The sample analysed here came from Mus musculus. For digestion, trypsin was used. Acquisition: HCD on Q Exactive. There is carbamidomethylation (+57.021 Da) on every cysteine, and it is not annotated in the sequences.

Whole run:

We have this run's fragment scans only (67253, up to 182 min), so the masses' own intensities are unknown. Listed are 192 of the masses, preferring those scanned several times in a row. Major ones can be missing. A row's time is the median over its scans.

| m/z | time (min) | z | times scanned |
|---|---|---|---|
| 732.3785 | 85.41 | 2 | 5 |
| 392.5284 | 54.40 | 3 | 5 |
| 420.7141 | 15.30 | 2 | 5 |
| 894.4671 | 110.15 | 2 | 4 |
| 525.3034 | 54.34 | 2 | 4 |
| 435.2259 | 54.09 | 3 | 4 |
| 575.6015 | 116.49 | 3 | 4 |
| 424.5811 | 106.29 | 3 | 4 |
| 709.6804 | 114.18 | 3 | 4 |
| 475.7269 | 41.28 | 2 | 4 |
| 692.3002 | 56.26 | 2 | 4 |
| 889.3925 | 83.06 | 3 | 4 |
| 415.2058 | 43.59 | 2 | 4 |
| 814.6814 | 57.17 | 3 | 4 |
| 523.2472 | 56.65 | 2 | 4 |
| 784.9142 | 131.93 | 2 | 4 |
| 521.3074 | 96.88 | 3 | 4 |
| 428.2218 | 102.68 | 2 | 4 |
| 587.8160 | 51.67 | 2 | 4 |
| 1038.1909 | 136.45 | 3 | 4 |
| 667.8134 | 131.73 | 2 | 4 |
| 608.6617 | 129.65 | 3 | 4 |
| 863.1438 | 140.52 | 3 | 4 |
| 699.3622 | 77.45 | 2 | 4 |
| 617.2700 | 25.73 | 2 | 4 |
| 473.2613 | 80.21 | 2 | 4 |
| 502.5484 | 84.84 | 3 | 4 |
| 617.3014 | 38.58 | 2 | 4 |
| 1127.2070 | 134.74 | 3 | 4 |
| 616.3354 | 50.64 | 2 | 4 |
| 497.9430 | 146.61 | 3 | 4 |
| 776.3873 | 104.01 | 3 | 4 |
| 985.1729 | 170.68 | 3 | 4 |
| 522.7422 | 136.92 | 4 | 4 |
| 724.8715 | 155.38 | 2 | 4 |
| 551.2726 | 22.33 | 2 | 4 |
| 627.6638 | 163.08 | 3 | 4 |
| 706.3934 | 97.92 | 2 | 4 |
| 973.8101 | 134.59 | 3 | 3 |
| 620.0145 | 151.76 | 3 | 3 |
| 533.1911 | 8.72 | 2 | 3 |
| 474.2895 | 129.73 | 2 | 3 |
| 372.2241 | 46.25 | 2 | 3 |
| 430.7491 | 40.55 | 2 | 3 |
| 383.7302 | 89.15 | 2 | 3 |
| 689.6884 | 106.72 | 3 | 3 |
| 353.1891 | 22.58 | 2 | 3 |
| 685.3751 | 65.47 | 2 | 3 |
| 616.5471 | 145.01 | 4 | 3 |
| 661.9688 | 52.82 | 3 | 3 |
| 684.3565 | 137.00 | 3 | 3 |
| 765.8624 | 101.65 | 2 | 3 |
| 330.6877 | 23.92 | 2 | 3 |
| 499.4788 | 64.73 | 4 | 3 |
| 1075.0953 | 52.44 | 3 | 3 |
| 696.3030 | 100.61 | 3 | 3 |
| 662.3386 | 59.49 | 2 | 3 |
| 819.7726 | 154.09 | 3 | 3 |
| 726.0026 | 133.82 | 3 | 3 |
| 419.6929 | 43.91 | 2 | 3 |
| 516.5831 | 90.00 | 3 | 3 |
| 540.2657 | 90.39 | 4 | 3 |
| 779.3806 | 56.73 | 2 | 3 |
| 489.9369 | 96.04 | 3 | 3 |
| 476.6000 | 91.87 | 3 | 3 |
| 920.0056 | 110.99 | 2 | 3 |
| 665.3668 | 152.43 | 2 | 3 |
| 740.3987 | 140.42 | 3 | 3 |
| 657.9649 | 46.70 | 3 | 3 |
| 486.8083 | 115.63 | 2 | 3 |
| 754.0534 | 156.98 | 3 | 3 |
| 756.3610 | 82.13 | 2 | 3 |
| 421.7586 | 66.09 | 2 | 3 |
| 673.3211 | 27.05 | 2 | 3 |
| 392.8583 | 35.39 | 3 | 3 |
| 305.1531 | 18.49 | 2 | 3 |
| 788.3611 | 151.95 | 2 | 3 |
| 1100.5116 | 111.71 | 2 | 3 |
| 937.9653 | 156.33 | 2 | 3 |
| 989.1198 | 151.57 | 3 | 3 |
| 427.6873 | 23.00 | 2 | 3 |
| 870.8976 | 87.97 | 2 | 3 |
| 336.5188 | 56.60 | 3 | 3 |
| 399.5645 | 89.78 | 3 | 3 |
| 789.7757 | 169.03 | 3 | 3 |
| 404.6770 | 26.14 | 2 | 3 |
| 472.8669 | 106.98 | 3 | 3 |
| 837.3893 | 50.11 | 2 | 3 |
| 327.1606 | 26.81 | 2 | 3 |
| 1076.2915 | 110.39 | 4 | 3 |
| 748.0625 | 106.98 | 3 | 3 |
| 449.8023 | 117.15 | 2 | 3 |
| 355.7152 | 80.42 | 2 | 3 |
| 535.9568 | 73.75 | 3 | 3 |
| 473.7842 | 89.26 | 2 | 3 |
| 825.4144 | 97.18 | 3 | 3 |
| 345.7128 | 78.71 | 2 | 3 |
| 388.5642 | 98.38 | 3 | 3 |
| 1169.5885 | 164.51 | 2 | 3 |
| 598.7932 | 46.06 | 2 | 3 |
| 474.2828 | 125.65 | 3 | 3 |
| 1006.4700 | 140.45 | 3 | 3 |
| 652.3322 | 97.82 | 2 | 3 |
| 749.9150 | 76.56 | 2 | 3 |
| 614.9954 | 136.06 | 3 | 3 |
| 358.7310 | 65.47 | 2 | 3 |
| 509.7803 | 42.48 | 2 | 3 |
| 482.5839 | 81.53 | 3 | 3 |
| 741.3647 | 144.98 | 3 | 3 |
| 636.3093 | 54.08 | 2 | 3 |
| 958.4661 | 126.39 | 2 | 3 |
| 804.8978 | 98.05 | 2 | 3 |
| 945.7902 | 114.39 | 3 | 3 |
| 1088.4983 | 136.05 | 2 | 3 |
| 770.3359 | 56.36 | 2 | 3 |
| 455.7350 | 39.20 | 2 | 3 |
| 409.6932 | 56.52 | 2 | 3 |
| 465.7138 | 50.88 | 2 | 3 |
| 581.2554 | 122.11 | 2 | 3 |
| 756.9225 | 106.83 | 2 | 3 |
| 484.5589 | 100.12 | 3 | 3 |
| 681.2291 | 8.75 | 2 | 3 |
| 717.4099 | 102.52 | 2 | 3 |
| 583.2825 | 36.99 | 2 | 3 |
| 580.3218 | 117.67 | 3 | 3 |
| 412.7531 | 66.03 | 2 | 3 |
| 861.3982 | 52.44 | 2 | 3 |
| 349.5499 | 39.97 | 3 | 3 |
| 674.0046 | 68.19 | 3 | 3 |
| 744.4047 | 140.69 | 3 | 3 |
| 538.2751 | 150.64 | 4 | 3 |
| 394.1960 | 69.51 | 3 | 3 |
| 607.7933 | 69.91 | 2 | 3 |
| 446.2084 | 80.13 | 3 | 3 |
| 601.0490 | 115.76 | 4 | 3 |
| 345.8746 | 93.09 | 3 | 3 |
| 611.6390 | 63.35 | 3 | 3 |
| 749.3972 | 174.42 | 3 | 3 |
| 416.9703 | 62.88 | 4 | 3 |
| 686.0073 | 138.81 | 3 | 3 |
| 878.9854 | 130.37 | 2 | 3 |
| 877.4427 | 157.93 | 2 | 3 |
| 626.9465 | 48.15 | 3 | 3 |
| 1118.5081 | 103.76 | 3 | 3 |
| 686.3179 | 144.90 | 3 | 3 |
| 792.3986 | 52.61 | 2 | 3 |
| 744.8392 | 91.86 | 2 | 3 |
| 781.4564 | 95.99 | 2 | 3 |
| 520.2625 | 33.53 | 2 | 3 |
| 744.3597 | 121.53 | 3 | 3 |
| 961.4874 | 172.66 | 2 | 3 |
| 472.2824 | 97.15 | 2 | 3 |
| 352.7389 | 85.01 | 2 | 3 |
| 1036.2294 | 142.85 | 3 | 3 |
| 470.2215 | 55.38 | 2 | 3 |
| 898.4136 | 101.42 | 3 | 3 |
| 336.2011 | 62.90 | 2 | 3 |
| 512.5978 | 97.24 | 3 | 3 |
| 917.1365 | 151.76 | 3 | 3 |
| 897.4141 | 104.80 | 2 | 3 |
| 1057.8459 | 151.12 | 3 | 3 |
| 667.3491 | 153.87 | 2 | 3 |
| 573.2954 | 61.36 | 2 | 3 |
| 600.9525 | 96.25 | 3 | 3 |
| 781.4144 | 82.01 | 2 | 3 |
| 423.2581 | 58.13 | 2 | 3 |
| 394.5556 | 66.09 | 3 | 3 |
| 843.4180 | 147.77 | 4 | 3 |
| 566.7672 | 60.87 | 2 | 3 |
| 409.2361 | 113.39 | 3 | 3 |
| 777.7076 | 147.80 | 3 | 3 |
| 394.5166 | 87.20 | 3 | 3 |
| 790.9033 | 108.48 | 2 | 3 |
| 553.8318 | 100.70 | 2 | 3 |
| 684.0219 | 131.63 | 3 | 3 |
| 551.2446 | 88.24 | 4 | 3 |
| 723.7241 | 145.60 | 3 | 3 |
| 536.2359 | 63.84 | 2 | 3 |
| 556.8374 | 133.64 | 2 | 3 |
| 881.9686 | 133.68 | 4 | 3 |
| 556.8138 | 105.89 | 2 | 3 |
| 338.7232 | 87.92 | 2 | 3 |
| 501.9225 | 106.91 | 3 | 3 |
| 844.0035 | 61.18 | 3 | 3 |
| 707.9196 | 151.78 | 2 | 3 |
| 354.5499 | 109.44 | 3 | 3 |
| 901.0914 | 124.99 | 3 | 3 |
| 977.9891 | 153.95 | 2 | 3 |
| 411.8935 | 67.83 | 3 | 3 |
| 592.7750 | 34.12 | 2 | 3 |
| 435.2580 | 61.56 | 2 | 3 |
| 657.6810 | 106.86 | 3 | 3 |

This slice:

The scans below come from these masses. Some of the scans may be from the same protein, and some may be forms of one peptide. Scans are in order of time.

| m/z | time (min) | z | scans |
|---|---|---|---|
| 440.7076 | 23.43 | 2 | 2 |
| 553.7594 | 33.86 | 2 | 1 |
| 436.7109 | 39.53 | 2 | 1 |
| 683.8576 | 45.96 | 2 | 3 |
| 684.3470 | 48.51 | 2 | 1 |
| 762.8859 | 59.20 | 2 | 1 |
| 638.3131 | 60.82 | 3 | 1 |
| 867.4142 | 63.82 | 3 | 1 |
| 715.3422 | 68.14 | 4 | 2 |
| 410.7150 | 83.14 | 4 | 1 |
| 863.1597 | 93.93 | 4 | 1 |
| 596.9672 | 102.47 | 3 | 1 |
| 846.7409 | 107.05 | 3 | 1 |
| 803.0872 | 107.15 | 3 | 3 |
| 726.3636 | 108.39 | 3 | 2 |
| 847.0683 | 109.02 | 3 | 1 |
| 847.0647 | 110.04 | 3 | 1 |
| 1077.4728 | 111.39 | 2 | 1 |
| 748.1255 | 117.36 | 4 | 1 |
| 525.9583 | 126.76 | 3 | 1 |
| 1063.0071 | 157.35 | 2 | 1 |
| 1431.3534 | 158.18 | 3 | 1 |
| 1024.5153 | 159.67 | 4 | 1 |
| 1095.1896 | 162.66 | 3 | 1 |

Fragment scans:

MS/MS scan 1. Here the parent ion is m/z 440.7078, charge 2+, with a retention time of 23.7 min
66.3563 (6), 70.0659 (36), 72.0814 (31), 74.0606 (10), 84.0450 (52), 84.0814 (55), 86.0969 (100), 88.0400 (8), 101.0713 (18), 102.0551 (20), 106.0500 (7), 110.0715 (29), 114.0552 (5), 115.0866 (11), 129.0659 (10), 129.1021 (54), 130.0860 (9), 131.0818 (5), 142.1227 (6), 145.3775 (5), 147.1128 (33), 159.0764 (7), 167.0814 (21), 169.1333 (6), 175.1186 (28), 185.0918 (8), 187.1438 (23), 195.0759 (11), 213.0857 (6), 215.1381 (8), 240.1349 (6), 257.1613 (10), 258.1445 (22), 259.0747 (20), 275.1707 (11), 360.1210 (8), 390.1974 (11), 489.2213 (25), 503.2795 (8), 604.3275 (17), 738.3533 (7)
Annotated peaks:
147.1128  y1
275.1707  y2
390.1974  y3
503.2795  y4
604.3275  y5
129.1021  y1-H2O
130.0860  y1-NH3
257.1613  y2-H2O
258.1445  y2-NH3
213.0857  b2-CH4SO
259.0747  b2-H2O
360.1210  b3-H2O
102.0551  a1
74.0606  immonium T
84.0450  immonium E-H2O
84.0814  immonium K-NH3
86.0969  immonium L/I
88.0400  immonium D
101.0713  immonium Q
Assignment: EM(+15.99)TLDQK
Conf.: confident

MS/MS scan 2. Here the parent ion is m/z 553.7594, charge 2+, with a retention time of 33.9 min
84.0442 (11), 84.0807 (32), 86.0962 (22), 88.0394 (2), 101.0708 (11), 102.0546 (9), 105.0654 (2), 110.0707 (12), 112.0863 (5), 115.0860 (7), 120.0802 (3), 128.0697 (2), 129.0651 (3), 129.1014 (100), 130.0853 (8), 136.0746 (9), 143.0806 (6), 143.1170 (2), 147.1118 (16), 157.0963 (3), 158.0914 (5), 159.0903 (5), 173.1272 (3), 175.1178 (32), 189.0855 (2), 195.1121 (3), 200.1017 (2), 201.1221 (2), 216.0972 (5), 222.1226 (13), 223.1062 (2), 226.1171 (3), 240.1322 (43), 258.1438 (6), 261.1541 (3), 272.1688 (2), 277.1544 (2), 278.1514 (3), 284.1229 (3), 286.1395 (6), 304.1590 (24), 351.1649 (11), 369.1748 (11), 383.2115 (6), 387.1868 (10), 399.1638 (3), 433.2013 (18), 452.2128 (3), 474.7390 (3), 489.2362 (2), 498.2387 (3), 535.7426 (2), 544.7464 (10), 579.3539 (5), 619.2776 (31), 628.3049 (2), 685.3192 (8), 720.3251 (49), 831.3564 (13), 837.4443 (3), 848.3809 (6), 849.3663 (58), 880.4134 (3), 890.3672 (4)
Annotated peaks:
175.1178  y1
304.1590  y2
433.2013  y3
619.2776  y4
720.3251  y5
849.3663  y6
489.2362  y7^2+
258.1438  b2
387.1868  b3
158.0914  y1-NH3
831.3564  y6-H2O
240.1322  b2-H2O
369.1748  b3-H2O
102.0546  a1
544.7464  p-H2O^2+
84.0442  immonium E-H2O
84.0807  immonium K-NH3
112.0863  immonium R-NH3
159.0903  immonium W
Assignment: EKETWEER
Conf.: confident

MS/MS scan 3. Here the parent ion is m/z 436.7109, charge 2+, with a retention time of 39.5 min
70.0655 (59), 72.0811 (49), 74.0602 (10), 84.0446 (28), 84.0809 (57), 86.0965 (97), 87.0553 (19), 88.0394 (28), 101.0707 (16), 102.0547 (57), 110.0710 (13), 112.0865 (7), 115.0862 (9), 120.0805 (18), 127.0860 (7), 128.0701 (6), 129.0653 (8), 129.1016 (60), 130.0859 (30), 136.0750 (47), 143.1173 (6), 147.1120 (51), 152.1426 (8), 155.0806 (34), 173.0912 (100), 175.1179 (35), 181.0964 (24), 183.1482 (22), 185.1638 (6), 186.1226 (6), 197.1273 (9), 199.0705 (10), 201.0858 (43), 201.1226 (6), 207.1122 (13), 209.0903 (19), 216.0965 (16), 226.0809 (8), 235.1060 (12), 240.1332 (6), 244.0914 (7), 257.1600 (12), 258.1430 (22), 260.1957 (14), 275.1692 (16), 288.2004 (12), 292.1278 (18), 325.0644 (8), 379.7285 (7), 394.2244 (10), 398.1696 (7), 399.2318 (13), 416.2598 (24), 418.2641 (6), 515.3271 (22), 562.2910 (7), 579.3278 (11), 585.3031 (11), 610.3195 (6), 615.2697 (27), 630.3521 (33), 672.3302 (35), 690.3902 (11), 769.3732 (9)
Annotated peaks:
147.1120  y1
275.1692  y2
585.3031  y4
672.3302  y5
201.0858  b2
129.1016  y1-H2O
130.0859  y1-NH3
257.1600  y2-H2O
258.1430  y2-NH3
173.0912  a2
398.1696  internal SFY
84.0446  immonium E-H2O
84.0809  immonium K-NH3
101.0707  immonium Q
102.0547  immonium E
120.0805  immonium F
136.0750  immonium Y
Assignment: AESFYQK
Conf.: confident

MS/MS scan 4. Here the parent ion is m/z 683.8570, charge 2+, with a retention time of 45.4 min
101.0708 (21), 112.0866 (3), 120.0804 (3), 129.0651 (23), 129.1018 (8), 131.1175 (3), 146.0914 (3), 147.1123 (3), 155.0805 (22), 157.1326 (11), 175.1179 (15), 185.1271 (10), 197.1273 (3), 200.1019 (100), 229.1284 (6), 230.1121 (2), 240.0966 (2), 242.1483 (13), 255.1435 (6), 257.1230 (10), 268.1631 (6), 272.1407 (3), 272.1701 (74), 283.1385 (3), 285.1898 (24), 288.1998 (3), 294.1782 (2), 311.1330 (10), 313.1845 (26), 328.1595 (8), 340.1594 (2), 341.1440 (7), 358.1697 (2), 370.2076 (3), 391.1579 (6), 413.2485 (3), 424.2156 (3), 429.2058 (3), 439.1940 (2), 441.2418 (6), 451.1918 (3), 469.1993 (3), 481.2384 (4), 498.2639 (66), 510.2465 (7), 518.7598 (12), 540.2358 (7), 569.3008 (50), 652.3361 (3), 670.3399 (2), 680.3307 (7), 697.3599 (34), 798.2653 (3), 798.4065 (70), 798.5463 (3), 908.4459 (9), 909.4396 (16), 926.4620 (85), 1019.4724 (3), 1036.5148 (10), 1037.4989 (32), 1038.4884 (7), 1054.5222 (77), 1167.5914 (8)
Annotated peaks:
175.1179  y1
272.1701  y2
498.2639  y4
697.3599  y6
926.4620  y8
1054.5222  y9
129.0651  b2
200.1019  b3
313.1845  b4
441.2418  b5
569.3008  b6
798.4065  b8
255.1435  y2-NH3
481.2384  y4-NH3
680.3307  y6-NH3
908.4459  y8-H2O
909.4396  y8-NH3
1036.5148  y9-H2O
1037.4989  y9-NH3
518.7598  y9-H2O^2+
424.2156  b5-NH3
652.3361  b7-H2O
101.0708  a2
285.1898  a4
413.2485  a5
157.1326  internal AL-CO
185.1271  internal AL
229.1284  internal QQ-CO
230.1121  internal QT
242.1483  internal LQ
257.1230  internal QQ
340.1594  internal QQT-H2O
358.1697  internal QQT
370.2076  internal LQQ
429.2058  internal QTQA
112.0866  immonium R-NH3
Assignment: GAALQQTQAPEPR
Conf.: confident

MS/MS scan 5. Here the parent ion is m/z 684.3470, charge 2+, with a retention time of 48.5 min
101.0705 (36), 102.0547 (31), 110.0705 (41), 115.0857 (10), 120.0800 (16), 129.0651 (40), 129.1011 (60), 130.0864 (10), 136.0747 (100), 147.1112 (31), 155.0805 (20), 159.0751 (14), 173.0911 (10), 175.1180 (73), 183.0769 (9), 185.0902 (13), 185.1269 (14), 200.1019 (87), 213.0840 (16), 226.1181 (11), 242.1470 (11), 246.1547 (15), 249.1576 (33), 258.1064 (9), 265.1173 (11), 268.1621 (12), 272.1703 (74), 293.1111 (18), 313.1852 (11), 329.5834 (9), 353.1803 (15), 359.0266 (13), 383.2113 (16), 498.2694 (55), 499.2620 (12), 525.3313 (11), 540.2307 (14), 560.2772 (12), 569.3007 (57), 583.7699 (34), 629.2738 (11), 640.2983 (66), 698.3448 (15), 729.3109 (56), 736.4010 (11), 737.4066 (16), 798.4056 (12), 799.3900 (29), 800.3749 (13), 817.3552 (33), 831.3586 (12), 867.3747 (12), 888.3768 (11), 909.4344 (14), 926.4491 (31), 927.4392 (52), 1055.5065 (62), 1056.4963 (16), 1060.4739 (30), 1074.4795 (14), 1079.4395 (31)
Compared with scan 4, the neutral mass is about 0.98 Da heavier. Recurring here: that scan's b2, b3, b4, b6, y1, y2 and y4. Shifted by that mass: scan 4's b8 to 799.3900, y6 to 698.3448, y8 to 927.4392, y9 to 1055.5065.
Annotated peaks:
175.1180  y1
272.1703  y2
498.2694  y4
698.3448  y6
927.4392  y8
1055.5065  y9
129.0651  b2
200.1019  b3
313.1852  b4
569.3007  b6
799.3900  b8
909.4344  y8-H2O
101.0705  a2
102.0547  immonium E
Assignment: GAALQQTQ(+0.98)APEPR
Conf.: likely
Close rivals: GAALQQ(+0.98)TQAPEPR - unlikely
Localization is not certain.

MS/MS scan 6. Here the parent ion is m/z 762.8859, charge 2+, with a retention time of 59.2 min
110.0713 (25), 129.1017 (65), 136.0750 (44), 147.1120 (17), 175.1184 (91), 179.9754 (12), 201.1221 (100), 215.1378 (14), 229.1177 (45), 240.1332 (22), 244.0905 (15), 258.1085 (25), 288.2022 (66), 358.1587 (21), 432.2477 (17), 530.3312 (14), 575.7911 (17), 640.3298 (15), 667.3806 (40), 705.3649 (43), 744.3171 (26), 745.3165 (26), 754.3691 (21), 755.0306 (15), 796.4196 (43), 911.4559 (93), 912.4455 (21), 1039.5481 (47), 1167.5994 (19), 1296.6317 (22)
Annotated peaks:
175.1184  y1
288.2022  y2
530.3312  y4
667.3806  y5
796.4196  y6
911.4559  y7
1039.5481  y8
1167.5994  y9
1296.6317  y10
705.3649  y11^2+
229.1177  b2
358.1587  b3
575.7911  y9-NH3^2+
640.3298  y10-NH3^2+
201.1221  a2
754.3691  p-NH3^2+
258.1085  internal EQ
110.0713  immonium H
Assignment: DLEQKDEHLELR
Conf.: confident

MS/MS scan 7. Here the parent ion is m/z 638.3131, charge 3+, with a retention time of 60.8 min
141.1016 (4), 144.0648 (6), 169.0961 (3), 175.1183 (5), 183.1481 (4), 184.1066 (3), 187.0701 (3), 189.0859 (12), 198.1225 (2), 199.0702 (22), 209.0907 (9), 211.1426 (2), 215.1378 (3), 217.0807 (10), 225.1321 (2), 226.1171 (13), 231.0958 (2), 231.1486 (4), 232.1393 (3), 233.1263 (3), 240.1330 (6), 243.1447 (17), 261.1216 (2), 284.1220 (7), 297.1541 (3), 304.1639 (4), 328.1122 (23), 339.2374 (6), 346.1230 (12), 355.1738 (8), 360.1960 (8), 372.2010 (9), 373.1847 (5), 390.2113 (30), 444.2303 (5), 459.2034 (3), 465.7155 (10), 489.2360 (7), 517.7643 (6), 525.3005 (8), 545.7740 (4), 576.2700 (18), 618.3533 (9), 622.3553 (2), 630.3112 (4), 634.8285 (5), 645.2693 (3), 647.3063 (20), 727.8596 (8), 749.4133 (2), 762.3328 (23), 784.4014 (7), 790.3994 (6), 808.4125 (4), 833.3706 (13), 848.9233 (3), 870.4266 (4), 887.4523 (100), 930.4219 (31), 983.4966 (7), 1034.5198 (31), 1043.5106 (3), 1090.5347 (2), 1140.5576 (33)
Annotated peaks:
175.1183  y1
232.1393  y2
360.1960  y3
489.2360  y4
576.2700  y5
647.3063  y6
762.3328  y7
833.3706  y8
930.4219  y9
465.7155  y9^2+
1043.5106  y10
1140.5576  y11
634.8285  y12^2+
727.8596  y14^2+
784.4014  y15^2+
848.9233  y16^2+
217.0807  b2
346.1230  b3
459.2034  b4
645.2693  b6
983.4966  b9
199.0702  b2-H2O
328.1122  b3-H2O
189.0859  a2
141.1016  internal PA-CO
169.0961  internal PA
183.1481  internal PL-CO
187.0701  internal GE
211.1426  internal PL
231.0958  internal TE
284.1220  internal PAD
339.2374  internal KPL
Assignment: DTELGEKPLPADASEQGR
Conf.: confident

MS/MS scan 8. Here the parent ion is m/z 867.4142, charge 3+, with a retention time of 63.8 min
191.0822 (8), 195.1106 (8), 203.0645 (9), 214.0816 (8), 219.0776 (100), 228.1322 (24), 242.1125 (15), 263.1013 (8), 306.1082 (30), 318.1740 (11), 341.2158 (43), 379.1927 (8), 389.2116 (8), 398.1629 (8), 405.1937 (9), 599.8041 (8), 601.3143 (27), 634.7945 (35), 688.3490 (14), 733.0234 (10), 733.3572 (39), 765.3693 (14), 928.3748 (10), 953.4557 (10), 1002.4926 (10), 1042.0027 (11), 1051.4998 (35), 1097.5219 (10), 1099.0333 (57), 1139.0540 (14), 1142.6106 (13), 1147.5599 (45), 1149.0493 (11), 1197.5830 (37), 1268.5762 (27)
Annotated peaks:
405.1937  y3
601.3143  y5
688.3490  y6
953.4557  y8
1197.5830  y10
1099.0333  y21^2+
1147.5599  y22^2+
765.3693  y22^3+
219.0776  b2
306.1082  b3
1042.0027  y20-NH3^2+
1139.0540  y22-NH3^2+
242.1125  b3-CH4SO
191.0822  a2
195.1106  internal PP
379.1927  internal SPPP
Assignment: M(+15.99)ASPPPSGPPSAAHTPFHQSPVEEK with an M+1 precursor
Conf.: probable

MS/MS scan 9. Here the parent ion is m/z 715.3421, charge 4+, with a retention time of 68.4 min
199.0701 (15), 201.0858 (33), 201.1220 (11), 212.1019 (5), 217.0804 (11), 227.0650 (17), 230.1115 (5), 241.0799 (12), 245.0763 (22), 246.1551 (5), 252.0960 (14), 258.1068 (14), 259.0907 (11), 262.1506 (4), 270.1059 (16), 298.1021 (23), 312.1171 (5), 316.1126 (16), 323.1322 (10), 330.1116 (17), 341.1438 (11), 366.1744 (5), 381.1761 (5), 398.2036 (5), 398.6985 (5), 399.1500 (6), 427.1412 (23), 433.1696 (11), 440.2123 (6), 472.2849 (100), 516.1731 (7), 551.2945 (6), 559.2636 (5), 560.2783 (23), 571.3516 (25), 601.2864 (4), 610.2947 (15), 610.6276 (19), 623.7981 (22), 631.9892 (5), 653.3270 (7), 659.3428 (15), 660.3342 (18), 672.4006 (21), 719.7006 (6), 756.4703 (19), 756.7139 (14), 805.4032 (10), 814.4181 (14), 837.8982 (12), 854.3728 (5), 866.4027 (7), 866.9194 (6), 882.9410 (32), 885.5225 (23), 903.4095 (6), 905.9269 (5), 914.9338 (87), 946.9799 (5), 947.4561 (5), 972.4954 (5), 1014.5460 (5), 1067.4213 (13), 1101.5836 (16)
Annotated peaks:
262.1506  y2
472.2849  y4
571.3516  y5
756.4703  y7
885.5225  y8
1014.5460  y9
1101.5836  y10
551.2945  y10^2+
660.3342  y12^2+
837.8982  y15^2+
866.4027  y16^2+
914.9338  y17^2+
610.2947  y17^3+
719.7006  y20^3+
805.4032  y22^3+
245.0763  b2
316.1126  b3
882.9410  y17-CH4SO^2+
905.9269  y17-H2O^2+
227.0650  b2-H2O
298.1021  b3-H2O
427.1412  b4-H2O
217.0804  a2
201.0858  internal AE
201.1220  internal TV
212.1019  internal QT-H2O
230.1115  internal QT
241.0799  internal EE-H2O
258.1068  internal EQ
259.0907  internal EE
381.1761  internal PGPE
610.6276  y17^3+ iso1
Assignment: EDAEEQTVKPGPEEAM(+15.99)SEEGKVPLSR
Conf.: confident

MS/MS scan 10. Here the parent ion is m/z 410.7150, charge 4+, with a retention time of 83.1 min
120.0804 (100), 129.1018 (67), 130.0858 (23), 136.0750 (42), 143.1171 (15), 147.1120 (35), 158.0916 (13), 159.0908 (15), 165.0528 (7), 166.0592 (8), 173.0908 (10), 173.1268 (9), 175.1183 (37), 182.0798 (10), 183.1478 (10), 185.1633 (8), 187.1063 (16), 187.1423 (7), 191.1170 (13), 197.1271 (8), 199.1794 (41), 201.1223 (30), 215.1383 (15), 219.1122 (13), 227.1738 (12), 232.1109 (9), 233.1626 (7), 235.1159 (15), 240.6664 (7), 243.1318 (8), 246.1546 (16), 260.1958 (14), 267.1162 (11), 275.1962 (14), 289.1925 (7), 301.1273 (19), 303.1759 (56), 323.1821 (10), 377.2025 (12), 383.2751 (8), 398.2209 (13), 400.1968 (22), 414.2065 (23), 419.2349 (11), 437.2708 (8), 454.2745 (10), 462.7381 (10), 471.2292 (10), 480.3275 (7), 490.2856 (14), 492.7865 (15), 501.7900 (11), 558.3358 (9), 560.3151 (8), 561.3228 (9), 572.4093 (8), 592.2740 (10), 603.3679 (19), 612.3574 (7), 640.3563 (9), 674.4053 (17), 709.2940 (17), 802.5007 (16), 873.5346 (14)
Annotated peaks:
175.1183  y1
246.1546  y2
303.1759  y3
561.3228  b4
398.2209  b6^2+
462.7381  b7^2+
158.0916  y1-NH3
414.2065  y4-NH3
471.2292  y5-NH3
640.3563  b5-H2O
592.2740  internal PHELD
120.0804  immonium F
159.0908  immonium W
Assignment: KVWFPHELDGQGAR
Conf.: probable

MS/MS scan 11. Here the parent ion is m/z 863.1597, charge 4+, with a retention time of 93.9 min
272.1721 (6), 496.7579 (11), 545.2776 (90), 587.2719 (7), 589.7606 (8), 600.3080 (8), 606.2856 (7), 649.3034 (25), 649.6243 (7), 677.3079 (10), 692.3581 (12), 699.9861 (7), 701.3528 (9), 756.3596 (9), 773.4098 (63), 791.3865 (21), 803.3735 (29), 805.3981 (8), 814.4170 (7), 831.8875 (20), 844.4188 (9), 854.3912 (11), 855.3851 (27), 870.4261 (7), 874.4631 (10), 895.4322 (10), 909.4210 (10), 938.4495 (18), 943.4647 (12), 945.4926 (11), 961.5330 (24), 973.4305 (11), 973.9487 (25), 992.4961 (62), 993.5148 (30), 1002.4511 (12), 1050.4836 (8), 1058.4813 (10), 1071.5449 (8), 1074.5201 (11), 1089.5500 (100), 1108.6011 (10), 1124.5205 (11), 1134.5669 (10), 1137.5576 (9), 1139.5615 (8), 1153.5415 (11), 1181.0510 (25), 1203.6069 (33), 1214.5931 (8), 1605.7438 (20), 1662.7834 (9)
Annotated peaks:
992.4961  y10
496.7579  y10^2+
1089.5500  y11
545.2776  y11^2+
1203.6069  y12
1153.5415  b11
1605.7438  b15
803.3735  b15^2+
1662.7834  b16
831.8875  b16^2+
587.2719  b17^3+
606.2856  b18^3+
973.4305  b19^2+
649.3034  b19^3+
1181.0510  b23^2+
1071.5449  y11-H2O
1058.4813  b21-H2O^2+
Assignment: KPSPFLSHSGDHEAN(+0.98)GPGETSLNPPGFATATAEK
Conf.: likely

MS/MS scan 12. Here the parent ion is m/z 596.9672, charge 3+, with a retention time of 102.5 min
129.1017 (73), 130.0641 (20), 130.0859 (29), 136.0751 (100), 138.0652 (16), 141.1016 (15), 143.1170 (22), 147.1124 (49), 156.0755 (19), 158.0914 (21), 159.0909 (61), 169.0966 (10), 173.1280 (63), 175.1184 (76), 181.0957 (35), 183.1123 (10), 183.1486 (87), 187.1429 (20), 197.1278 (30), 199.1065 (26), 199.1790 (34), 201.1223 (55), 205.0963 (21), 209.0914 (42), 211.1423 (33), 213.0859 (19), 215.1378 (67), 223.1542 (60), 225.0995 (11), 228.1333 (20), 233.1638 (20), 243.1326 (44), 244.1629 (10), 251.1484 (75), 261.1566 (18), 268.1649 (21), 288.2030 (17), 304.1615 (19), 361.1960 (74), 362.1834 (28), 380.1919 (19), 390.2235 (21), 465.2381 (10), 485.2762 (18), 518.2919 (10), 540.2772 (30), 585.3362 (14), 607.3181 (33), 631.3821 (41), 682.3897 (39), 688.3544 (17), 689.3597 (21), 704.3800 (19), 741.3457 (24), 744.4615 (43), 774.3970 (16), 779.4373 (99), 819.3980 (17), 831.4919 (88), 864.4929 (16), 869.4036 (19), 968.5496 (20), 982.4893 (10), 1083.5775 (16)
Annotated peaks:
147.1124  y1
585.3362  y5
682.3897  y6
779.4373  y7
390.2235  y7^2+
129.1017  y1-H2O
130.0859  y1-NH3
209.0914  b2-H2O
199.1065  a2
159.0909  immonium W
Assignment: EPPLGASGDWPPHLSTK
Conf.: probable
Probable second peptide in the scan: HLEINPDHSIIETLR/3 at m/z 596.32, with y1 175.1184, b2 251.1484, y2 288.2030, b3 380.1919, y4 518.2919, b5 607.3181, y6 744.4615, b7 819.3980, y7 831.4919, y8 968.5496, y9 1083.5775

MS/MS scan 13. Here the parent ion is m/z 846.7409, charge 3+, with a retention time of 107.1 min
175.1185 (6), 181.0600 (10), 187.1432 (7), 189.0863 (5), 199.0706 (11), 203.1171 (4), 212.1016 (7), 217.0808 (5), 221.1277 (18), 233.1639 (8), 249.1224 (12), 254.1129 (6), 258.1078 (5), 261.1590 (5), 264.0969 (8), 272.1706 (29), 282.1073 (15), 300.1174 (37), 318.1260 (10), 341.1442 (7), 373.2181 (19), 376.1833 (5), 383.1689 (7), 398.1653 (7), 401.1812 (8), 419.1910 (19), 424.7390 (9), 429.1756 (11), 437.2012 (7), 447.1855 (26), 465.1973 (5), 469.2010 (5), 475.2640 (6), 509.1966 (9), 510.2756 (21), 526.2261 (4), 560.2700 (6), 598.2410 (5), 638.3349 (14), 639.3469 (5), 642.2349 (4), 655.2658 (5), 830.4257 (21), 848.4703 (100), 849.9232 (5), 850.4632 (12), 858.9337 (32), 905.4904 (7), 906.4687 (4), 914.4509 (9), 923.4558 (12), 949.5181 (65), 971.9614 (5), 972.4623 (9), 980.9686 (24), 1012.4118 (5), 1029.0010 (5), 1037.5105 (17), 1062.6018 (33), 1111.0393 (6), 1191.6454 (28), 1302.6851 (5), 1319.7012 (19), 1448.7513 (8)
Annotated peaks:
175.1185  y1
272.1706  y2
373.2181  y3
510.2756  y4
638.3349  y5
848.4703  y7
424.7390  y7^2+
949.5181  y8
475.2640  y8^2+
1062.6018  y9
1191.6454  y10
1319.7012  y11
1448.7513  y12
830.4257  y14^2+
858.9337  y15^2+
923.4558  y16^2+
980.9686  y17^2+
1037.5105  y18^2+
1111.0393  y19^2+
217.0808  b2
318.1260  b3
465.1973  b4
1302.6851  y11-NH3
849.9232  y15-H2O^2+
914.4509  y16-H2O^2+
971.9614  y17-H2O^2+
972.4623  y17-NH3^2+
1029.0010  y18-NH3^2+
199.0706  b2-H2O
300.1174  b3-H2O
447.1855  b4-H2O
560.2700  b5-H2O
189.0863  a2
437.2012  a4
212.1016  internal PN
221.1277  internal TF-CO
233.1639  internal FL-CO
249.1224  internal TF
258.1078  internal EQ
261.1590  internal FL
341.1442  internal PNE
376.1833  internal FLD
398.1653  internal EGPN
469.2010  internal PNEQ
598.2410  internal PNEQE
Assignment: ESTFLDEGPNEQEITPLQHTPR
Conf.: confident

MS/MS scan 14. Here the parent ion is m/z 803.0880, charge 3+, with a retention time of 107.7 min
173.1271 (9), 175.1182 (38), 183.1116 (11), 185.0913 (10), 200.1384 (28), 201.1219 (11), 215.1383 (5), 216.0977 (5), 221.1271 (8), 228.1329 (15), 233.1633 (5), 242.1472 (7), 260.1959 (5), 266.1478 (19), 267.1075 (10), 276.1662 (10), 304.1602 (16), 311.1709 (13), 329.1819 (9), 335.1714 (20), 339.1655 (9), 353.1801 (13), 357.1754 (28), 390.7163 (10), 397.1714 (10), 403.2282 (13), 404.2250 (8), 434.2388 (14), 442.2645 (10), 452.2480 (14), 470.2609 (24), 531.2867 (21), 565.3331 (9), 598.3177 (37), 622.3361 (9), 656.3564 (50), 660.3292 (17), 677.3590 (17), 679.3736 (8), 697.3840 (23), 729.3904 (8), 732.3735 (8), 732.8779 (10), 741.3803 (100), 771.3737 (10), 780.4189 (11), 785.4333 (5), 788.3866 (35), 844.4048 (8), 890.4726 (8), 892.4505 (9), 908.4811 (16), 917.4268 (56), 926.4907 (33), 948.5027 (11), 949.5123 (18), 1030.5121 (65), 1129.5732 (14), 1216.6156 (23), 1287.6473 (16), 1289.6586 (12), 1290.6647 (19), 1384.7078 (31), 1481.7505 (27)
Annotated peaks:
175.1182  y1
304.1602  y2
403.2282  y3
531.2867  y4
266.1478  y4^2+
660.3292  y5
788.3866  y6
917.4268  y7
1030.5121  y8
1129.5732  y9
1216.6156  y10
1287.6473  y11
1384.7078  y12
1481.7505  y13
741.3803  y13^2+
185.0913  b2
357.1754  b4
470.2609  b5
598.3177  b6
697.3840  b7
926.4907  b9
732.3735  y13-H2O^2+
339.1655  b4-H2O
452.2480  b5-H2O
679.3736  b7-H2O
780.4189  b8-H2O
908.4811  b9-H2O
329.1819  a4
442.2645  a5
173.1271  internal VT-CO
183.1116  internal VT-H2O
200.1384  internal QV-CO
201.1219  internal VT
228.1329  internal QV
242.1472  internal IQ
353.1801  internal PPAS
565.3331  internal PPASVL
732.8779  y13-H2O^2+ iso1
Assignment: PSTAIQVTQPPASVLEQEQVER
Conf.: confident

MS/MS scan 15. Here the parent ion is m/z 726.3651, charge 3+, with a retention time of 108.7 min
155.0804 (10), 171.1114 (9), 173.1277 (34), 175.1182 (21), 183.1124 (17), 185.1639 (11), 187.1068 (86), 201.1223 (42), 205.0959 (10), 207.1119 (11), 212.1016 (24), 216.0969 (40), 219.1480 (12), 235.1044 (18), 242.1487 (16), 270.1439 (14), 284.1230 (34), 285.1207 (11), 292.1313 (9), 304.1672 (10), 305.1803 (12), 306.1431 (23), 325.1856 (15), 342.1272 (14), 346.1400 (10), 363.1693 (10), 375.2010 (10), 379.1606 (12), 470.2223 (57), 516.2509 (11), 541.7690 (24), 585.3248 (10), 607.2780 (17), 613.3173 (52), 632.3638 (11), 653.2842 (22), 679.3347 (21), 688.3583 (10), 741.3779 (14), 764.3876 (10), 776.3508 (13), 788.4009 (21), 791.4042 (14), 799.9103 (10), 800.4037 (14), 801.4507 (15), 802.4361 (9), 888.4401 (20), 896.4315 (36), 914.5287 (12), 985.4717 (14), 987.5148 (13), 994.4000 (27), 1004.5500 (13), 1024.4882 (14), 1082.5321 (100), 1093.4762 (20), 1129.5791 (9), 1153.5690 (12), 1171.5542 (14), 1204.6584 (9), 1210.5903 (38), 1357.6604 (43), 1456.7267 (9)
Annotated peaks:
187.1068  y2
470.2223  y5
607.2780  y6
791.4042  y8
985.4717  y10
1082.5321  y11
541.7690  y11^2+
1153.5690  y12
1210.5903  y13
1357.6604  y14
679.3347  y14^2+
1456.7267  y15
764.3876  y16^2+
799.9103  y17^2+
201.1223  b2
183.1124  b2-H2O
270.1439  b3-H2O
173.1277  a2
155.0804  internal PG
171.1114  internal AV
205.0959  internal FG
207.1119  internal YA-CO
216.0969  internal SQ
235.1044  internal YA
242.1487  internal AAV
284.1230  internal PGE
306.1431  internal YAA
375.2010  internal AVFG
379.1606  internal SQY
613.3173  internal PGHALH
Assignment: LSSQYAAVFGAPGHALHPGEPA
Conf.: confident

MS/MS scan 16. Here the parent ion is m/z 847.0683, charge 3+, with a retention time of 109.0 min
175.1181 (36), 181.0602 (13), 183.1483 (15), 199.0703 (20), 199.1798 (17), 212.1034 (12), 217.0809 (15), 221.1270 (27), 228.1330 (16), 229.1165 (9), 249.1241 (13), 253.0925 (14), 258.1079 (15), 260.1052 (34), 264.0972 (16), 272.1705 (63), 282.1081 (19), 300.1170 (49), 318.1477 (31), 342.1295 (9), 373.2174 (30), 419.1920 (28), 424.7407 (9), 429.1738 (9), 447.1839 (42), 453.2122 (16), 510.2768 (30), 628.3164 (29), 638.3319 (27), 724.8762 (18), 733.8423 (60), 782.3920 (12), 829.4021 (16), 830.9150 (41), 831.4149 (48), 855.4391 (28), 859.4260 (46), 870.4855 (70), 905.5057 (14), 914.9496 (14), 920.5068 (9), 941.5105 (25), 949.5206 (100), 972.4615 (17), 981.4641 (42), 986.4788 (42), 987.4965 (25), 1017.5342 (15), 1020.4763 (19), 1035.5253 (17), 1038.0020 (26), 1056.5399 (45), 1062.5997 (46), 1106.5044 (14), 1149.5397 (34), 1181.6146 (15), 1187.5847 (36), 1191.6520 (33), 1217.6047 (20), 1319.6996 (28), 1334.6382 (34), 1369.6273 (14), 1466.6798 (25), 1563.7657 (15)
Relative to scan 13, this peptide measures about 0.98 Da heavier. The peaks in common include that scan's y3, y4, y5, y7^2+, y8, y9, y10 and y11. Moved by the same mass, divided by the ion's charge: scan 13's y14^2+ to 830.9150, y15^2+ to 859.4260, y17^2+ to 981.4641, y18^2+ to 1038.0020.
Annotated peaks:
175.1181  y1
272.1705  y2
373.2174  y3
510.2768  y4
638.3319  y5
424.7407  y7^2+
949.5206  y8
1062.5997  y9
1191.6520  y10
1319.6996  y11
724.8762  y12^2+
1563.7657  y13
782.3920  y13^2+
830.9150  y14^2+
859.4260  y15^2+
981.4641  y17^2+
1038.0020  y18^2+
217.0809  b2
914.9496  y16-H2O^2+
972.4615  y17-H2O^2+
199.0703  b2-H2O
300.1170  b3-H2O
447.1839  b4-H2O
221.1270  internal TF-CO
229.1165  internal LD
249.1241  internal TF
258.1079  internal EQ
342.1295  internal PN(+0.98)E
831.4149  y14^2+ iso1
Assignment: ESTFLDEGPN(+0.98)EQEITPLQHTPR
Conf.: confident

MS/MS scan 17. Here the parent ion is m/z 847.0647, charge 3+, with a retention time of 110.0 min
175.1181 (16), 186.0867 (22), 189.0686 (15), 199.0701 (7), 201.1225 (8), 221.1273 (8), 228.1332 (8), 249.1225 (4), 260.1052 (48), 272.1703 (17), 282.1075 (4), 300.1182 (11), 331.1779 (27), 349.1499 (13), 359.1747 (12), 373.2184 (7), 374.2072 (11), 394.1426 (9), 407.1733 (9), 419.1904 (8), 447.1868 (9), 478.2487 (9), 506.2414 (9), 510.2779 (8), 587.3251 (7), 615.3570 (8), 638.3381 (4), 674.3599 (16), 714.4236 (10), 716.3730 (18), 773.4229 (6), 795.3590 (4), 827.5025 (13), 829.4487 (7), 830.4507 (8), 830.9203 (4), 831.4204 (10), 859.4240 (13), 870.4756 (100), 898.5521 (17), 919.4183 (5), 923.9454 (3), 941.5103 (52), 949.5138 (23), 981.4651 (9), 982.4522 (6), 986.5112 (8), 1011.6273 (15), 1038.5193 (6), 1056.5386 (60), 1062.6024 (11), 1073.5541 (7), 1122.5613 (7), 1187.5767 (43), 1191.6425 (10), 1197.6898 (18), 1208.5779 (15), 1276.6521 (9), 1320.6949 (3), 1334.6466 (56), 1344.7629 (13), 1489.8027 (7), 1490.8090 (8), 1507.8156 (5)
Same precursor as scan 16. A modification may sit on another residue here, which would move the fragments between the two sites. Shared peaks include scan 16's y4, y5, y8, y9, y10, y14^2+, y15^2+ and y17^2+.
Annotated peaks:
175.1181  y1
272.1703  y2
373.2184  y3
510.2779  y4
638.3381  y5
949.5138  y8
1062.6024  y9
1191.6425  y10
1320.6949  y11
830.9203  y14^2+
859.4240  y15^2+
923.9454  y16^2+
981.4651  y17^2+
830.4507  y7-H2O
587.3251  y10-H2O^2+
716.3730  y12-H2O^2+
199.0701  b2-H2O
300.1182  b3-H2O
447.1868  b4-H2O
674.3599  internal PLQHTP
Assignment: ESTFLDEGPNEQ(+0.98)EITPLQHTPR
Conf.: likely
Close rivals: ESTFLDEGPN(+0.98)EQEITPLQHTPR - unlikely
Localization is not certain.

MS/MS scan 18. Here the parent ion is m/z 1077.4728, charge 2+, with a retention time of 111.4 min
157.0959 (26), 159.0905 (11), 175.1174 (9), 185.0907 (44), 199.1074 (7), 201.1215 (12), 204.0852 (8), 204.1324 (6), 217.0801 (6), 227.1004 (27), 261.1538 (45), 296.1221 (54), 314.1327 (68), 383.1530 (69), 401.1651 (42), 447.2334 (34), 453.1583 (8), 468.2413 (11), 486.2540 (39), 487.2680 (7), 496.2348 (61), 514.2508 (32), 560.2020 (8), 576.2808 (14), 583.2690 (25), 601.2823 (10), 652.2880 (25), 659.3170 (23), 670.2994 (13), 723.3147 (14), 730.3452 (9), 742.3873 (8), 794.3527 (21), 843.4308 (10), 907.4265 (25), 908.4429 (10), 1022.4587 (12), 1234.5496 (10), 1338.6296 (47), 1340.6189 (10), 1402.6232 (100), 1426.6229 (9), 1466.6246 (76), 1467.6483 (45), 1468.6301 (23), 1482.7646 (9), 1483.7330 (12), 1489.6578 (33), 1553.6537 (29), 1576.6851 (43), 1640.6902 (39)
Annotated peaks:
204.1324  y2
261.1538  y3
447.2334  y4
576.2808  y5
723.3147  y6
794.3527  y7
907.4265  y8
1022.4587  y9
1466.6246  y13
1553.6537  y14
1640.6902  y15
185.0907  b2
314.1327  b3
401.1651  b4
514.2508  b5
601.2823  b6
659.3170  y6-CH4SO
730.3452  y7-CH4SO
843.4308  y8-CH4SO
1402.6232  y13-CH4SO
1489.6578  y14-CH4SO
1576.6851  y15-CH4SO
296.1221  b3-H2O
383.1530  b4-H2O
496.2348  b5-H2O
583.2690  b6-H2O
670.2994  b7-H2O
157.0959  a2
486.2540  a5
199.1074  internal PE-CO
201.1215  internal SL
217.0801  internal ES
227.1004  internal PE
560.2020  internal PAM(+15.99)ED
159.0905  immonium W
Assignment: SPESLSSPAM(+15.99)EDLAM(+15.99)EWGGK
Conf.: confident

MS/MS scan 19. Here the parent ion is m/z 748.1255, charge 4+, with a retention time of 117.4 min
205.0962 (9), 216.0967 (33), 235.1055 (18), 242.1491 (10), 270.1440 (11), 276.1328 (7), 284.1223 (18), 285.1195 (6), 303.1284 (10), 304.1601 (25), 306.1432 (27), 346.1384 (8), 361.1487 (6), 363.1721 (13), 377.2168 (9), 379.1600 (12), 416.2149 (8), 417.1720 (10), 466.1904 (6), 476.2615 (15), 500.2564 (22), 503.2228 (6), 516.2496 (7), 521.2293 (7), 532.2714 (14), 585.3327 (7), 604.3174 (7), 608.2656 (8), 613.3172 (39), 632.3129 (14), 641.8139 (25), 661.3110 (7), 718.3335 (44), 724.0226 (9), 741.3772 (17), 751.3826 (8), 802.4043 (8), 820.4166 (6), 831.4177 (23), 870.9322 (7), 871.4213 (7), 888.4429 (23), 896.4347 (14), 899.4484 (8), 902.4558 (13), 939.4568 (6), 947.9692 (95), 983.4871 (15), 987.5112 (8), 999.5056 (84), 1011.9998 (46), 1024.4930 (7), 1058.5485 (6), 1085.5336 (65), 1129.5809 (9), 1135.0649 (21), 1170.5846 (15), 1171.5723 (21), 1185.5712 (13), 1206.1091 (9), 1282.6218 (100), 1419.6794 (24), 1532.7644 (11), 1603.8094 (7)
Relative to scan 15, this peptide measures about 812.40 Da heavier. Moved by the same mass, divided by the ion's charge: scan 15's y2 to 999.5056 (y9 here), y5 to 1282.6218 (y12 here), y6 to 1419.6794 (y13 here), y8 to 1603.8094 (y15 here), y11^2+ to 947.9692 (y18^2+ here).
Annotated peaks:
304.1601  y2
532.2714  y4
661.3110  y5
718.3335  y6
831.4177  y7
902.4558  y8
999.5056  y9
500.2564  y9^2+
1185.5712  y11
1282.6218  y12
641.8139  y12^2+
1419.6794  y13
1532.7644  y14
1603.8094  y15
802.4043  y15^2+
870.9322  y16^2+
899.4484  y17^2+
947.9692  y18^2+
632.3129  y18^3+
983.4871  y19^2+
1011.9998  y20^2+
1085.5336  y21^2+
724.0226  y21^3+
1135.0649  y22^2+
1170.5846  y23^2+
1206.1091  y24^2+
416.2149  b4
820.4166  b8
939.4568  y18-NH3^2+
270.1440  b3-H2O
205.0962  internal FG
216.0967  internal SQ
235.1055  internal YA
242.1491  internal AAV
276.1328  internal FGA
284.1223  internal PGE
285.1195  internal SSQ-H2O
303.1284  internal SSQ
306.1432  internal YAA
361.1487  internal SQY-H2O
379.1600  internal SQY
466.1904  internal SSQY
476.2615  internal PGHAL
613.3172  internal PGHALH
Assignment: LSSQYAAVFGAPGHALHPGEPALGEVEER
Conf.: confident

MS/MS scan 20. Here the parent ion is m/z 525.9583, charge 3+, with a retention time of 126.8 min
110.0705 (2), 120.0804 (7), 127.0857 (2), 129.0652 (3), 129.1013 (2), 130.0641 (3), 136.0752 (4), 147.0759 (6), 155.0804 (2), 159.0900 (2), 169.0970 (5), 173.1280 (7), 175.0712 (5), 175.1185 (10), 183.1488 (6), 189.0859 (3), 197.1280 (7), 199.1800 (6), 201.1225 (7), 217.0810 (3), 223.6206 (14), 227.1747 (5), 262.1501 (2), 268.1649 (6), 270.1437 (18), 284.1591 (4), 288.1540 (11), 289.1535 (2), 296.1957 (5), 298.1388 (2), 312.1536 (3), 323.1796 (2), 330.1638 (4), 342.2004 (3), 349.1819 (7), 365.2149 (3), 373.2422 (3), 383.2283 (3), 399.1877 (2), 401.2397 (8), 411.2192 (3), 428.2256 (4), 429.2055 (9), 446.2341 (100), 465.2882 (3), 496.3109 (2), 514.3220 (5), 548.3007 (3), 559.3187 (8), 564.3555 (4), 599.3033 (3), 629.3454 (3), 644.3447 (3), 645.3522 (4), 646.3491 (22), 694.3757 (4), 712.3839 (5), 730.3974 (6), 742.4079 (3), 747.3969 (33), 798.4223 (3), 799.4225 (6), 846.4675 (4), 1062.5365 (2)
Annotated peaks:
175.1185  y1
262.1501  y2
349.1819  y3
446.2341  y4
223.6206  y4^2+
559.3187  y5
646.3491  y6
747.3969  y7
846.4675  y8
1062.5365  y10
175.0712  b2
288.1540  b3
401.2397  b4
514.3220  b5
629.3454  b6
730.3974  b7
428.2256  y4-H2O
429.2055  y4-NH3
270.1437  b3-H2O
383.2283  b4-H2O
496.3109  b5-H2O
712.3839  b7-H2O
147.0759  a2
373.2422  a4
173.1280  internal SL-CO
189.0859  internal TS
199.1800  internal LL-CO
201.1225  internal SL
217.0810  internal DT
227.1747  internal LL
312.1536  internal LDT-H2O
330.1638  internal LDT
342.2004  internal LLD
Assignment: SSLLLDTVTSIPSSR
Conf.: confident

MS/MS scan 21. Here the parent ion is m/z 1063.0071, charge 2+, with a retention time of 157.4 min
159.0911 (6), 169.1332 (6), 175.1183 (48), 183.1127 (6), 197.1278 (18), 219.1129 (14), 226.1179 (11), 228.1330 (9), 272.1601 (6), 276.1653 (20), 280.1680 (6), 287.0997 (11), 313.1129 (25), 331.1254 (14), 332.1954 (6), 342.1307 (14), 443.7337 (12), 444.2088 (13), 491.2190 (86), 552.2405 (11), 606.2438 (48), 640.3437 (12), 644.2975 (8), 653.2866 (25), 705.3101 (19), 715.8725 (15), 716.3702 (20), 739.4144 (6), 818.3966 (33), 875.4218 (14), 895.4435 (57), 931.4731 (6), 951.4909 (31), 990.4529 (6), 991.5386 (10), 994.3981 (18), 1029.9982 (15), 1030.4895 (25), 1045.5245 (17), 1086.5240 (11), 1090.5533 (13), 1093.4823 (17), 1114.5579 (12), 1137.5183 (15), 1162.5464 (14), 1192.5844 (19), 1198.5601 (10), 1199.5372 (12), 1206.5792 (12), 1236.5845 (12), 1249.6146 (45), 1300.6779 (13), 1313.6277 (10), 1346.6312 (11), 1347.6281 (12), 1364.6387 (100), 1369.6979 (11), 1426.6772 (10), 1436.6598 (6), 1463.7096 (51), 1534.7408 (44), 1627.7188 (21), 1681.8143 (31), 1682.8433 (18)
Annotated peaks:
175.1183  y1
491.2190  y5
606.2438  y6
705.3101  y7
818.3966  y8
931.4731  y9
1045.5245  y10
1192.5844  y11
1249.6146  y12
1364.6387  y13
1463.7096  y14
1534.7408  y15
1681.8143  y16
331.1254  b4
444.2088  b5
1346.6312  y13-H2O
1347.6281  y13-NH3
313.1129  b4-H2O
644.2975  b7-H2O
219.1129  internal FA
228.1330  internal NI
272.1601  internal SAL
332.1954  internal ALF
Assignment: GDSALFAVN(+0.98)GFNILVDGGSDR
Conf.: confident

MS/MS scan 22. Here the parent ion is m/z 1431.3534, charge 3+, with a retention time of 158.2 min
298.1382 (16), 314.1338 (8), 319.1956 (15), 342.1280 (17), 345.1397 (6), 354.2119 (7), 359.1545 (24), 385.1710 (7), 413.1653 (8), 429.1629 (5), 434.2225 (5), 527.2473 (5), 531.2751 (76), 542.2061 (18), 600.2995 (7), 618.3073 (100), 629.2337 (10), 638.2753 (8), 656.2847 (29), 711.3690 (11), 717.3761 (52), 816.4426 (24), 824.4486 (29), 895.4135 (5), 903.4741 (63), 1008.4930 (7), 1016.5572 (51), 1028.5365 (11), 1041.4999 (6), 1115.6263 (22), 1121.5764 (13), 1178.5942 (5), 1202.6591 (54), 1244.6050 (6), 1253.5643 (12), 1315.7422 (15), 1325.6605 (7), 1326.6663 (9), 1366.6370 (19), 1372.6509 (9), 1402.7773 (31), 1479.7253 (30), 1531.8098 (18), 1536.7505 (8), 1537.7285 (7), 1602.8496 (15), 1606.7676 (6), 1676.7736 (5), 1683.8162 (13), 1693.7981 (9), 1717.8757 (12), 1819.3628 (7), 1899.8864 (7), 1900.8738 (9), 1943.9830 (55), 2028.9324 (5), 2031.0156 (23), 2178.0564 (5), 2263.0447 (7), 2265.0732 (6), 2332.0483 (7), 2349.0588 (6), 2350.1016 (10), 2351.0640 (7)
Annotated peaks:
319.1956  y3
434.2225  y4
531.2751  y5
618.3073  y6
717.3761  y7
816.4426  y8
903.4741  y9
1016.5572  y10
1115.6263  y11
1202.6591  y12
1315.7422  y13
1402.7773  y14
1531.8098  y15
1602.8496  y16
1717.8757  y17
1943.9830  y19
2031.0156  y20
2178.0564  y21
359.1545  b3
527.2473  b5
656.2847  b6
1253.5643  b11
1366.6370  b12
1479.7253  b13
1536.7505  b14
1683.8162  b15
1899.8864  b17
2349.0588  b21
600.2995  y6-H2O
342.1280  b3-NH3
638.2753  b6-H2O
2332.0483  b21-NH3
2028.9324  b38-H2O^2+
298.1382  internal EPA
314.1338  internal SPE
345.1397  internal TDQ
354.2119  internal PQK
385.1710  internal PDTA
413.1653  internal PEDA
429.1629  internal SPED
542.2061  internal PEDAE
711.3690  internal PQKDEL
1900.8738  b17 iso1
Assignment: TQEPAEPQKDELLGFTDQSFSPEDAESLSVLSVVSPDTAK
Conf.: confident

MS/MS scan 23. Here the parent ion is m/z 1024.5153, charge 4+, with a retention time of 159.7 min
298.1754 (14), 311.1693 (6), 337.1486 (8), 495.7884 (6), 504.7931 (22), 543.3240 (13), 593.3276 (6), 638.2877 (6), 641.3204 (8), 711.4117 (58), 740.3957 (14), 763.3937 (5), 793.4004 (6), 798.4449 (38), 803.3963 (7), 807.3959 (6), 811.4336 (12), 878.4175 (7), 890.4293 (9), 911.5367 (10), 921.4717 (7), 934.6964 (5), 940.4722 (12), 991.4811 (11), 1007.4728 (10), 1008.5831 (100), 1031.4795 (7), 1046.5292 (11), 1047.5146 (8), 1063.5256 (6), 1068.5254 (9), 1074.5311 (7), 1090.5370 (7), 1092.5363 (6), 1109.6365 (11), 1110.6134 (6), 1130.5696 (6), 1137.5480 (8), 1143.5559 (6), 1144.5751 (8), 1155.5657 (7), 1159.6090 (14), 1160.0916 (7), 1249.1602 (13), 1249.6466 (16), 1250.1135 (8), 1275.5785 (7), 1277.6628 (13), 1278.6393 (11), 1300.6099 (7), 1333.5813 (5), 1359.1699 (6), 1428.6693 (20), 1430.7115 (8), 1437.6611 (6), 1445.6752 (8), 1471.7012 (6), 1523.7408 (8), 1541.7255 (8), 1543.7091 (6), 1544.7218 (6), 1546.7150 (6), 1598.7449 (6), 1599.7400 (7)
Annotated peaks:
543.3240  y5
711.4117  y7
798.4449  y8
911.5367  y9
1008.5831  y10
504.7931  y10^2+
1109.6365  y11
1249.1602  y24^2+
1277.6628  y25^2+
641.3204  b6
740.3957  b7
811.4336  b8
940.4722  b9
1068.5254  b10
1155.5657  b11
1428.6693  b14
1541.7255  b15
1598.7449  b16
495.7884  y10-H2O^2+
1137.5480  b11-H2O
1523.7408  b15-H2O
298.1754  internal PLS
593.3276  internal PPGLEV
1599.7400  b16 iso1
Assignment: FPPGLEVAEQSSGELGPGNEPAAHSLWDLTPLSPAPLASR
Conf.: probable

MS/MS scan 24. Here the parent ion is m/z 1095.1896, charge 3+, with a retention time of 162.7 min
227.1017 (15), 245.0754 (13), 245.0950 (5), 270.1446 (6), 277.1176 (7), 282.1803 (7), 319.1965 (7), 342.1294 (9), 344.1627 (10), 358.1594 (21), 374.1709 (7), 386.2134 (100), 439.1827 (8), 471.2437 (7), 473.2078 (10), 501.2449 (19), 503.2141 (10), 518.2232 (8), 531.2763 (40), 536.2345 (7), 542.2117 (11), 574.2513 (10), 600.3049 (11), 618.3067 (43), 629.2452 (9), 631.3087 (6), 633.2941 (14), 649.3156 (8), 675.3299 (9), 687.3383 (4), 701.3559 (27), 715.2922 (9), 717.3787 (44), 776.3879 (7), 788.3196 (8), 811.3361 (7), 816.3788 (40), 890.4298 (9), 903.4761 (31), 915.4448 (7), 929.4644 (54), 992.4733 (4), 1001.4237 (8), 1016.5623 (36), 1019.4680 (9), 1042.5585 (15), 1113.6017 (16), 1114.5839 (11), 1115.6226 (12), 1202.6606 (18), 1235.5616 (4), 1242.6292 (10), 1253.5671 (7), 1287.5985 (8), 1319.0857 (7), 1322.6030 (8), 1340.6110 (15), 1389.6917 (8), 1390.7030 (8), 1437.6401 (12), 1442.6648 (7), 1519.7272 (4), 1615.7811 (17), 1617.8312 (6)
Compared with scan 22, this peptide measures about 1008.49 Da lighter. Shared peaks include that scan's y3, y5, y6, y7, y9, y10, y11 and y12. Shifted by that mass: that scan's b11 to 245.0754 (b2 here), b13 to 471.2437 (b4 here), b15 to 675.3299 (b6 here).
Annotated peaks:
319.1965  y3
531.2763  y5
618.3067  y6
717.3787  y7
903.4761  y9
1016.5623  y10
1115.6226  y11
1202.6606  y12
245.0754  b2
358.1594  b3
471.2437  b4
675.3299  b6
776.3879  b7
1019.4680  b9
1253.5671  b11
1340.6110  b12
1437.6401  b13
600.3049  y6-H2O
915.4448  y18-NH3^2+
1235.5616  b11-H2O
1322.6030  b12-H2O
342.1294  internal PED
542.2117  internal PEDAE
Assignment: DELLGFTDQSFSPEDAESLSVLSVVSPDTAK
Conf.: probable

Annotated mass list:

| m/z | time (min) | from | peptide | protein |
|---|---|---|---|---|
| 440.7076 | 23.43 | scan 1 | EM(+15.99)TLDQK | Map1a |
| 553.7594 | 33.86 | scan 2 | EKETWEER | Map1a |
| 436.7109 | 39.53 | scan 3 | AESFYQK | Map1a |
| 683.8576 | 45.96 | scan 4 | GAALQQTQAPEPR | Map1a |
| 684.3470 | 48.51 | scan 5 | GAALQQTQ(+0.98)APEPR (site uncertain) | Map1a |
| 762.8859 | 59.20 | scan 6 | DLEQKDEHLELR | Map1a |
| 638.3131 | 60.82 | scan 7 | DTELGEKPLPADASEQGR | Map1a |
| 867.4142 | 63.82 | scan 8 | M(+15.99)ASPPPSGPPSAAHTPFHQSPVEEK with an M+1 precursor | Map1a |
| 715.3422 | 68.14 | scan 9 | EDAEEQTVKPGPEEAM(+15.99)SEEGKVPLSR | Map1a |
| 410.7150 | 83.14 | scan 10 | KVWFPHELDGQGAR | Map1a |
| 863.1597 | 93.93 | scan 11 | KPSPFLSHSGDHEAN(+0.98)GPGETSLNPPGFATATAEK (uncertain) | Map1a, if the peptide is right |
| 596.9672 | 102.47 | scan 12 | EPPLGASGDWPPHLSTK | Map1a |
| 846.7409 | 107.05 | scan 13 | ESTFLDEGPNEQEITPLQHTPR | Map1a |
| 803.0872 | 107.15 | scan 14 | PSTAIQVTQPPASVLEQEQVER | Map1a |
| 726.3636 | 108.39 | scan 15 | LSSQYAAVFGAPGHALHPGEPA | Map1a |
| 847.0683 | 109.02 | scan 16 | ESTFLDEGPN(+0.98)EQEITPLQHTPR | Map1a |
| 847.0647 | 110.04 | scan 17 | ESTFLDEGPNEQ(+0.98)EITPLQHTPR (site uncertain) | Map1a |
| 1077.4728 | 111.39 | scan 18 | SPESLSSPAM(+15.99)EDLAM(+15.99)EWGGK | Map1a |
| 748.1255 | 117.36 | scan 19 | LSSQYAAVFGAPGHALHPGEPALGEVEER | Map1a |
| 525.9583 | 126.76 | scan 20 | SSLLLDTVTSIPSSR | Map1a |
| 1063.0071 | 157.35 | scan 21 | GDSALFAVN(+0.98)GFNILVDGGSDR | Map1a |
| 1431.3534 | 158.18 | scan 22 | TQEPAEPQKDELLGFTDQSFSPEDAESLSVLSVVSPDTAK | Map1a |
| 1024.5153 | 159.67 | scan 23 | FPPGLEVAEQSSGELGPGNEPAAHSLWDLTPLSPAPLASR | Map1a |
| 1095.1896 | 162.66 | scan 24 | DELLGFTDQSFSPEDAESLSVLSVVSPDTAK | Map1a |

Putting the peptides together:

- Scans 1, 2, 3, 4, 5, 6, 7, 8, 9, 10, 12, 13, 14, 15, 16, 17, 18, 19, 20, 21, 22, 23 and 24: 20 peptides of Microtubule-associated protein 1A (Map1a, Q9QYR6). These scans cover residues 48-68, 551-590, 618-625, 676-682, 864-878, 950-978, 989-1013, 1036-1061, 1113-1152, 1310-1329, 1438-1450, 1458-1469, 1573-1579, 1677-1690, 1698-1719, 1958-1974 and 2249-2288 of its 2776 residues. Scan 11 may belong here too.